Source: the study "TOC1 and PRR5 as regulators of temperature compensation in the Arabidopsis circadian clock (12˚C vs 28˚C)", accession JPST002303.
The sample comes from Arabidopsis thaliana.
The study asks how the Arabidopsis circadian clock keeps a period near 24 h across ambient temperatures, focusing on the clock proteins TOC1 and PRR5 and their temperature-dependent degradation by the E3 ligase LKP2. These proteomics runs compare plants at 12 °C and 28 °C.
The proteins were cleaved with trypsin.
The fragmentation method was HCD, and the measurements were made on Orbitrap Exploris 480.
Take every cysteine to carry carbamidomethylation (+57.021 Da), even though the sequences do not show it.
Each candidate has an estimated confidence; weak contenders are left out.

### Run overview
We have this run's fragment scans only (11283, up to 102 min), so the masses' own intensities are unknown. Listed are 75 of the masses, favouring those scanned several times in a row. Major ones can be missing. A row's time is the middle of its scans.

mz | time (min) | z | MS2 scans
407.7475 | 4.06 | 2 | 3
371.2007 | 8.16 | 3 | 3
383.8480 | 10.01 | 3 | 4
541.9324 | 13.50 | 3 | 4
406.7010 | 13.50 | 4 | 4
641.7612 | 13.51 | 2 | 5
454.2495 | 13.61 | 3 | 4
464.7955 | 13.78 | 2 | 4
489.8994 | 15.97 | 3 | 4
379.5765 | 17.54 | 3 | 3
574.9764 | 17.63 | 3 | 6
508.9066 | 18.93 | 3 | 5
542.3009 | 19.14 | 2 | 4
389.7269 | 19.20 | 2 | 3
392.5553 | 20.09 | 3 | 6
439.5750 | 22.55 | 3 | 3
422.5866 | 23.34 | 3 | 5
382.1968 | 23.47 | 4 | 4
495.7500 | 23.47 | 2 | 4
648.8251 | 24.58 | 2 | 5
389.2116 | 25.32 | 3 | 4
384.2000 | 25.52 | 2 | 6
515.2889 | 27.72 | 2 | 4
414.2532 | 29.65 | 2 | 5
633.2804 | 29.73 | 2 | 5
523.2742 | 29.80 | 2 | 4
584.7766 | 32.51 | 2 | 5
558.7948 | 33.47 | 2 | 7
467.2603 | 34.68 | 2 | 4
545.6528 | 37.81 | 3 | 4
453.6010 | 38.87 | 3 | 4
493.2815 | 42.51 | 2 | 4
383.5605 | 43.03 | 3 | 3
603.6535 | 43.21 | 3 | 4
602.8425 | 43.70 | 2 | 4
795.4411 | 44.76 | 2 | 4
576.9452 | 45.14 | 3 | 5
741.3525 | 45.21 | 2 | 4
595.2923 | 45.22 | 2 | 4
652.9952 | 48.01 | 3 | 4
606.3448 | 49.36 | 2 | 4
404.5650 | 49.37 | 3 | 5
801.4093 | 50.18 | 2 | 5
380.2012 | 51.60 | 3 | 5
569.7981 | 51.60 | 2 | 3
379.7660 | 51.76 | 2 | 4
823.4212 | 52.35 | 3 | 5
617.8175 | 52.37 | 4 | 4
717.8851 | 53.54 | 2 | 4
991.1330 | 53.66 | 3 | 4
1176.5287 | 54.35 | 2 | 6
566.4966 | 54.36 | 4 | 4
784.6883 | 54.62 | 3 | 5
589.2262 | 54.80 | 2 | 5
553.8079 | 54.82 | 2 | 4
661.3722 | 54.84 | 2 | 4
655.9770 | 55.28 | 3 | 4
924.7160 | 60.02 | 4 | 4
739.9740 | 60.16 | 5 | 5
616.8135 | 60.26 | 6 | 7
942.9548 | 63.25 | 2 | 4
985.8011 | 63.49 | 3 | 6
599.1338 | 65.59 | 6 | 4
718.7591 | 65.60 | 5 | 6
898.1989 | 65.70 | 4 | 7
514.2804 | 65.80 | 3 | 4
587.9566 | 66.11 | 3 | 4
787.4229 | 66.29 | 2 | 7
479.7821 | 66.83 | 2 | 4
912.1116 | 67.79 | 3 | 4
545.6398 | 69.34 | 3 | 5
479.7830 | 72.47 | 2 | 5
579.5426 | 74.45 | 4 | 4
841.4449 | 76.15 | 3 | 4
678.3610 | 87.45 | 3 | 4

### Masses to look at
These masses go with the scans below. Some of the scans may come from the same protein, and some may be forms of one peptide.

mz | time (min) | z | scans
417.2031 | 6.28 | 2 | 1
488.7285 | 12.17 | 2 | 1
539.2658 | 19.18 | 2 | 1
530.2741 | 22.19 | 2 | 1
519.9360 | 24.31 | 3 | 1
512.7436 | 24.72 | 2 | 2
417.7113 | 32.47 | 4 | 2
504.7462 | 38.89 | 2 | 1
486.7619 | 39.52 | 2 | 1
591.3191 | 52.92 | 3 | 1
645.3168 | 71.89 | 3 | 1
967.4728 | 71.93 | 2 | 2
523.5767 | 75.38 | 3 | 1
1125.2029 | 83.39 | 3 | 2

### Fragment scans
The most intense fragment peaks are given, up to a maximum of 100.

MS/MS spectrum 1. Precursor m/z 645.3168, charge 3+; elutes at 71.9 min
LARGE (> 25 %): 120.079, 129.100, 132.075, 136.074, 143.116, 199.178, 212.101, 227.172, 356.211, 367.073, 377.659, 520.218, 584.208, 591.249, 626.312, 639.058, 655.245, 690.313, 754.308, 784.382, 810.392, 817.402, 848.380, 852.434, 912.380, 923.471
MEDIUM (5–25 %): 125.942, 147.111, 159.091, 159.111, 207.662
Matched peaks:
a(2): 199.178
b(2): 227.172
b(3): 356.211
y(6)^2: 377.659
y(4): 584.208
y(5)-CH4SO: 591.249
y(5): 655.245
y(6)-CH4SO: 690.313
y(6): 754.308
y(8)-CH4SO: 848.380
b(8): 852.434
y(8): 912.380
b(9): 923.471
Best match: LLEIDPNGAVSAVADM[+15.9949]M[+15.9949]R
Posterior probability: 0.90

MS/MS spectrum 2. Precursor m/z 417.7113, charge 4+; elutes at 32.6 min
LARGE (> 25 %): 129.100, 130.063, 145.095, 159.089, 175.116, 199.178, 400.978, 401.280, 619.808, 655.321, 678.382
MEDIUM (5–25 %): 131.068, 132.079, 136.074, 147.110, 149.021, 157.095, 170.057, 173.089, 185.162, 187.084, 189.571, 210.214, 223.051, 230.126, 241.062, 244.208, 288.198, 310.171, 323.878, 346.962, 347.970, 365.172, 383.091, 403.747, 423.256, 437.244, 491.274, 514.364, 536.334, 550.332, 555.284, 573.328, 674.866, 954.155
Matched peaks:
imm. W: 159.089
y(1): 175.116
a(2): 230.126
y(2): 288.198
y(3): 401.280
y(9)^2: 555.284
y(5): 573.328
y(10)^2: 619.808
y(11)^2: 655.321
Best match: AWTAEENRHGDLLR
Posterior probability: 0.99

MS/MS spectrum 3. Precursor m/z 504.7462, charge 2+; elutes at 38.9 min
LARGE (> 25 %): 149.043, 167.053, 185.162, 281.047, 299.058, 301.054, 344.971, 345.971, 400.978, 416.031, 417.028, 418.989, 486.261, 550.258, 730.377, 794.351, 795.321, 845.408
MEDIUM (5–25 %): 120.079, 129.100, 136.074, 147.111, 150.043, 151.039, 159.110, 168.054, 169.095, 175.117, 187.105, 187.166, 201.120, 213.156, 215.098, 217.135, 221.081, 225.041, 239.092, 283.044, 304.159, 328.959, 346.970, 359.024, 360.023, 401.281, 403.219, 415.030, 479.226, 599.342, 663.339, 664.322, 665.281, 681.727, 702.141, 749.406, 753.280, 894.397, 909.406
Matched peaks:
y(1): 175.117
a(2): 187.105
b(2): 215.098
y(2): 304.159
y(3): 403.219
y(4)-CH4SO: 486.261
y(4): 550.258
y(5)-CH4SO: 599.342
y(5): 663.339
y(6)-CH4SO: 730.377
y(7)-CH4SO: 845.408
y(7): 909.406
Best match: VDMLM[+15.9949]VER
Posterior probability: 0.90

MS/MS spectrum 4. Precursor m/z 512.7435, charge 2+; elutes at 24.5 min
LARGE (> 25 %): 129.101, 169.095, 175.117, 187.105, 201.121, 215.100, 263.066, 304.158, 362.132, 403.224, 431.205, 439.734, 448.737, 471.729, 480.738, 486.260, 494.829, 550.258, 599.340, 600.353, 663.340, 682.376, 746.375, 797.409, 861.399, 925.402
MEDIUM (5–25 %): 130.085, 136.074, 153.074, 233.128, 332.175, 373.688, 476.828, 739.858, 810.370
Against scan 3, this peptide measures about 15.99 Da heavier. Recurring here: that scan's b(2), y(1), y(2), y(3), y(4) and y(5). Moved by the same mass: scan 3's y(7) to 925.402.
Matched peaks:
y(1): 175.117
a(2): 187.105
b(2): 215.100
y(2): 304.158
y(5)^2: 332.175
b(3): 362.132
y(3): 403.224
precursor-CH4SO^2: 480.738
y(4)-CH4SO: 486.260
y(4): 550.258
y(5)-CH4SO: 599.340
y(5): 663.340
y(6)-CH4SO: 746.375
y(6): 810.370
y(7)-CH4SO: 861.399
y(7): 925.402
Best match: VDM[+15.9949]LM[+15.9949]VER
Posterior probability: 0.99

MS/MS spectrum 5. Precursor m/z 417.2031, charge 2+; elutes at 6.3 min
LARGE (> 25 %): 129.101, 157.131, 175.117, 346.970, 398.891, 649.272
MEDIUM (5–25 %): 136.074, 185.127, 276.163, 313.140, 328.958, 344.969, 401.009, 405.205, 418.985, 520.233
Matched peaks:
a(2): 157.131
y(1): 175.117
b(2): 185.127
y(2): 276.163
y(3): 405.205
y(4): 520.233
y(5): 649.272
Best match: ALEDETR
Posterior probability: 0.99

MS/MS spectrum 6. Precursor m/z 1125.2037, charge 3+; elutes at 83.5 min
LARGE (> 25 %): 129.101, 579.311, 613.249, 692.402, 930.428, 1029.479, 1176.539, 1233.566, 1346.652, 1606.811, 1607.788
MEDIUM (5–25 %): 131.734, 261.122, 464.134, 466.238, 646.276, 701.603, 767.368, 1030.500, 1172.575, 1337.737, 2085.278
Matched peaks:
internal PY: 261.122
b(4): 466.238
b(5): 579.311
b(6): 692.402
y(6): 767.368
y(7): 930.428
y(8): 1029.479
y(9): 1176.539
y(10): 1233.566
y(11): 1346.652
y(13): 1606.811
Best match: TVQHLIGSGM[+15.9949]DPGTENNPYLGFVYTSFQER
Posterior probability: 0.60

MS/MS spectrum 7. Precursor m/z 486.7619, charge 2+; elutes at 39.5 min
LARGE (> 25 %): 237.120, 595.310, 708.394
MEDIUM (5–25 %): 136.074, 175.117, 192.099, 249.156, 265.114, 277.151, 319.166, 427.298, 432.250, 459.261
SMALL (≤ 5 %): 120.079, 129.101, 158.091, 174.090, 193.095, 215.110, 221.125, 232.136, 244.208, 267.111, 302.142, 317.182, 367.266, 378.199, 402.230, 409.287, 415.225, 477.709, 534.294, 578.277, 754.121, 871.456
Matched peaks:
imm. Y: 136.074
y(1)-NH3: 158.091
y(1): 175.117
y(2)-NH3: 215.110
y(2): 232.136
a(2): 237.120
internal YL-CO: 249.156
b(2): 265.114
internal YL: 277.151
y(3)-NH3: 302.142
y(3): 319.166
b(3): 378.199
y(4)-NH3: 415.225
y(4): 432.250
y(5): 595.310
y(6): 708.394
y(7): 871.456
Best match: TYLYLSGR
Posterior probability: 0.99

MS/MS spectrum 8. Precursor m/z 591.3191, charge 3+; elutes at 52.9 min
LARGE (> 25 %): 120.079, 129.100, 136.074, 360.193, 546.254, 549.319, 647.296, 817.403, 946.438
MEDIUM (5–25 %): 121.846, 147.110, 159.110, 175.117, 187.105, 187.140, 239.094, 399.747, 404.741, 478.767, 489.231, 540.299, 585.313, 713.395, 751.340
Matched peaks:
y(1): 175.117
y(3): 360.193
b(6)-H2O^2: 404.741
y(4): 489.231
y(5): 546.254
y(6): 647.296
b(5): 713.395
y(8): 817.403
y(9): 946.438
Best match: WRLEKLEGLTGEGQR
Posterior probability: 0.90

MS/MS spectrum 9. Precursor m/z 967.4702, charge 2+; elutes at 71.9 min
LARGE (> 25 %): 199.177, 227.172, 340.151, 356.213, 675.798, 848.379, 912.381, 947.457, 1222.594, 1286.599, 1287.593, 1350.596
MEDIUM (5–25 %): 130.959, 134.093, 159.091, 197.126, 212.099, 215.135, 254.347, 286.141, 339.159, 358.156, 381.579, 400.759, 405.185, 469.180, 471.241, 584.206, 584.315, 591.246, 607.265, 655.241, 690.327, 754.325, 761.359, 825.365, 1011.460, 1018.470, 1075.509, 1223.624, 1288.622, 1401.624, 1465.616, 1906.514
Same neutral mass as scan 1, in a different charge state and at about the same time. Shared peaks include that scan's b(2), b(3), y(4), y(5), y(6) and y(8).
Matched peaks:
a(2): 199.177
internal PN: 212.099
b(2): 227.172
b(3): 356.213
internal EID: 358.156
y(3)-CH4SO: 405.185
y(3): 469.180
internal LEID: 471.241
y(4): 584.206
b(5): 584.315
y(5)-CH4SO: 591.246
y(5): 655.241
y(13)^2: 675.798
y(6): 754.325
y(7): 825.365
y(8)-CH4SO: 848.379
y(8): 912.381
y(9): 1011.460
y(11)-CH4SO: 1075.509
y(13)-CH4SO: 1286.599
y(13)-CH4SO isotope: 1287.593
y(13): 1350.596
y(14)-CH4SO: 1401.624
y(14): 1465.616
Best match: LLEIDPNGAVSAVADM[+15.9949]M[+15.9949]R
Posterior probability: 0.99

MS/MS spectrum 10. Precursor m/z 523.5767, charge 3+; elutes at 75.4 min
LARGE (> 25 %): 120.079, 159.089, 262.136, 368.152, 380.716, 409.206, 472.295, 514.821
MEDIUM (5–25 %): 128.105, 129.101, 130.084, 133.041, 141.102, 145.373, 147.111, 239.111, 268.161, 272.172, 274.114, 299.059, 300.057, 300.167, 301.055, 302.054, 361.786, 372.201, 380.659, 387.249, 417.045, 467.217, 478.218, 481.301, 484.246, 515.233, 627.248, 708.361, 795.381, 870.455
Matched peaks:
imm. F: 120.079
y(1)-H2O: 129.101
y(1)-NH3: 130.084
imm. C(cam): 133.041
y(1): 147.111
imm. W: 159.089
b(2): 239.111
y(2): 262.136
internal WI-CO: 272.172
internal SW: 274.114
internal WI: 300.167
b(3): 368.152
y(3): 409.206
b(4): 467.217
b(5): 627.248
y(5): 708.361
Best match: THEVCFSWIFDK
Posterior probability: 0.99

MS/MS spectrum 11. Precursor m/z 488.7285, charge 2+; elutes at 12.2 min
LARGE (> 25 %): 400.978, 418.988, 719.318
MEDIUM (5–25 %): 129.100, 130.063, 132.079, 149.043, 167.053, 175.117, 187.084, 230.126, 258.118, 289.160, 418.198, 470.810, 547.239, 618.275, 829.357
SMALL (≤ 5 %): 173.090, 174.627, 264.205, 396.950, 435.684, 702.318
Matched peaks:
y(1): 175.117
a(2): 230.126
b(2): 258.118
y(2): 289.160
y(3): 418.198
y(4): 547.239
y(5): 618.275
y(6): 719.318
Best match: AWTAEENR
Posterior probability: 0.99

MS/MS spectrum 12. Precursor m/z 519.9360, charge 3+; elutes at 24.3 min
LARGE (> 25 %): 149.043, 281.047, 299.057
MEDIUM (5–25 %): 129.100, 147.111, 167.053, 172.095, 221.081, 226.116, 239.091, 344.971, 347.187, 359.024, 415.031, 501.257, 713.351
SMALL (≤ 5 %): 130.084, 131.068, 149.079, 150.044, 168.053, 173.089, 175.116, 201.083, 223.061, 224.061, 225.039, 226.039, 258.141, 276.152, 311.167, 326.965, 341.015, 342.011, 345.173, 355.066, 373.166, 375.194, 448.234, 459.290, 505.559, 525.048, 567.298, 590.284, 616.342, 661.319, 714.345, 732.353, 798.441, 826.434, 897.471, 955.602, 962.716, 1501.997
Matched peaks:
y(1): 175.116
y(3): 375.194
y(5): 590.284
y(6): 661.319
b(7): 713.351
y(7)-H2O: 714.345
y(7): 732.353
a(8): 798.441
b(8): 826.434
b(9): 897.471
Best match: IAERDAGLAASQAER
Posterior probability: 0.90

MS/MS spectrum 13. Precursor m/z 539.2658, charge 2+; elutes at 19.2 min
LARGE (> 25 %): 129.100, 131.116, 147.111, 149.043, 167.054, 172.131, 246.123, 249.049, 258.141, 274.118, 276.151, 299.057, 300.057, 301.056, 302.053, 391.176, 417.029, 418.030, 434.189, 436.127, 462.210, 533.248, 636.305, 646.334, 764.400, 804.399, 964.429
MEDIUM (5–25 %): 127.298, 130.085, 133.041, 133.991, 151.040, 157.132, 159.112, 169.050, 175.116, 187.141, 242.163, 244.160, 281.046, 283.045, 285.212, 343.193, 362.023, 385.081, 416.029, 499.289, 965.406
Matched peaks:
y(1)-H2O: 129.100
y(1)-NH3: 130.085
imm. C(cam): 133.041
y(1): 147.111
a(2): 246.123
y(2)-H2O: 258.141
b(2): 274.118
y(2): 276.151
internal GTIA: 343.193
y(3): 391.176
y(4): 462.210
y(5): 533.248
y(6): 646.334
y(8): 804.399
y(9): 964.429
Best match: ICGTIAADEK
Posterior probability: 0.99

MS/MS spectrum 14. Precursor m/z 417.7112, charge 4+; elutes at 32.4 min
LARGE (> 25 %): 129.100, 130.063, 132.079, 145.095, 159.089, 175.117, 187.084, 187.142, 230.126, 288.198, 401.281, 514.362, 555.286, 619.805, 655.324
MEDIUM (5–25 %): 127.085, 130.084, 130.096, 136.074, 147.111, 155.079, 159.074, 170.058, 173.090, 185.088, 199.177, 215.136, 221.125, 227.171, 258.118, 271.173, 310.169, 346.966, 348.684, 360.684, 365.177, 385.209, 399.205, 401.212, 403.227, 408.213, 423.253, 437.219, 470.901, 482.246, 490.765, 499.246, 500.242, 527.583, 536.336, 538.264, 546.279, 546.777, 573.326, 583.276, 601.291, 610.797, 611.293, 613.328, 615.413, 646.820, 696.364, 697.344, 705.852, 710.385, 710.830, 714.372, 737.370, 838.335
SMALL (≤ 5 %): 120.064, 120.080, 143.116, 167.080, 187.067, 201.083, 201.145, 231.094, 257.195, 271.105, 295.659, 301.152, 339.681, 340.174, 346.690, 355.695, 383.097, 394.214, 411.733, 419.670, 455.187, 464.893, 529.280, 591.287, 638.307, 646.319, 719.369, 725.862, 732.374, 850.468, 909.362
Same precursor as scan 2 and at about the same time. Shared peaks include scan 2's y(1), y(2), y(3), y(5), y(9)^2, y(10)^2 and y(11)^2.
Matched peaks:
internal TA-CO: 145.095
internal TA-H2O: 155.079
imm. W: 159.089
internal TA: 173.090
y(1): 175.117
internal LL-CO: 199.177
internal AE: 201.083
y(3)^2: 201.145
internal LL: 227.171
a(2): 230.126
b(2): 258.118
y(2)-NH3: 271.173
y(2): 288.198
y(6)-H2O^2: 346.690
y(6)^2: 355.695
y(3): 401.281
y(11)^3: 437.219
y(12)^3: 470.901
y(8)^2: 490.765
y(9)-H2O^2: 546.279
y(9)-NH3^2: 546.777
y(9)^2: 555.286
y(5): 573.326
y(10)-H2O^2: 610.797
y(10)-NH3^2: 611.293
y(10)^2: 619.805
y(11)-H2O^2: 646.319
y(11)-H2O^2 isotope: 646.820
y(11)^2: 655.324
y(12)^2: 705.852
y(6): 710.385
Best match: AWTAEENRHGDLLR
Posterior probability: 0.99

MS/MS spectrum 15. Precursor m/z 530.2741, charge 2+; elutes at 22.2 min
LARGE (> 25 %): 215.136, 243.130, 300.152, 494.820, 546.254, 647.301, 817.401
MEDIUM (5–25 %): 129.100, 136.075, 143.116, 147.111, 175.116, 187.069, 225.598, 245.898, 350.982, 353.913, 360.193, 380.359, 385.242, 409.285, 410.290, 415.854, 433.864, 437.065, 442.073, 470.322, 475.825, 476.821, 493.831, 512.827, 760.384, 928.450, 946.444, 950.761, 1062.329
Compared with scan 8, the neutral mass is about 712.40 Da lighter. The peaks in common include that scan's y(1), y(3), y(5), y(6), y(8) and y(9).
Matched peaks:
y(1): 175.116
internal EG: 187.069
a(2): 215.136
b(2): 243.130
b(3): 300.152
y(3): 360.193
y(5): 546.254
y(6): 647.301
y(7): 760.384
y(8): 817.401
y(9): 946.444
Best match: LEGLTGEGQR
Posterior probability: 0.99

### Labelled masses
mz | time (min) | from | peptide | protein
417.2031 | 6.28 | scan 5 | ALEDETR | VHA-A
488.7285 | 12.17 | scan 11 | AWTAEENR | S-ACP-DES6 (or a close relative)
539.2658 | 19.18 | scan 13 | ICGTIAADEK | S-ACP-DES6 (or a close relative)
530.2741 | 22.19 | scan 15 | LEGLTGEGQR | S-ACP-DES6
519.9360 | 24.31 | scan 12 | IAERDAGLAASQAER | At2g20280
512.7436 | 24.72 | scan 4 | VDM[+15.9949]LM[+15.9949]VER | S-ACP-DES6
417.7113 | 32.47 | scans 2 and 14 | AWTAEENRHGDLLR | S-ACP-DES6
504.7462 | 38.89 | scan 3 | VDMLM[+15.9949]VER | S-ACP-DES6
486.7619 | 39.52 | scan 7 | TYLYLSGR | S-ACP-DES6
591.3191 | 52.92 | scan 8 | WRLEKLEGLTGEGQR | S-ACP-DES6
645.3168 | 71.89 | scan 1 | LLEIDPNGAVSAVADM[+15.9949]M[+15.9949]R | S-ACP-DES6
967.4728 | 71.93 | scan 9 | LLEIDPNGAVSAVADM[+15.9949]M[+15.9949]R | S-ACP-DES6
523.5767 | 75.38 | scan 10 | THEVCFSWIFDK | S-ACP-DES6
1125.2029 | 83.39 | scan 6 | TVQHLIGSGM[+15.9949]DPGTENNPYLGFVYTSFQER (uncertain) | S-ACP-DES6, if the peptide is right

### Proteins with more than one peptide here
- Scans 1, 2, 3, 4, 7, 8, 9, 10, 11, 13, 14 and 15: 9 peptides of Stearoyl-[acyl-carrier-protein] 9-desaturase 6, chloroplastic (S-ACP-DES6, Q84VY3). These scans cover residues 163-192, 246-255, 268-285, 333-347 and 376-387 of its 391 residues. 2 of the peptides could also come from a close relative. Scan 6 may belong here too.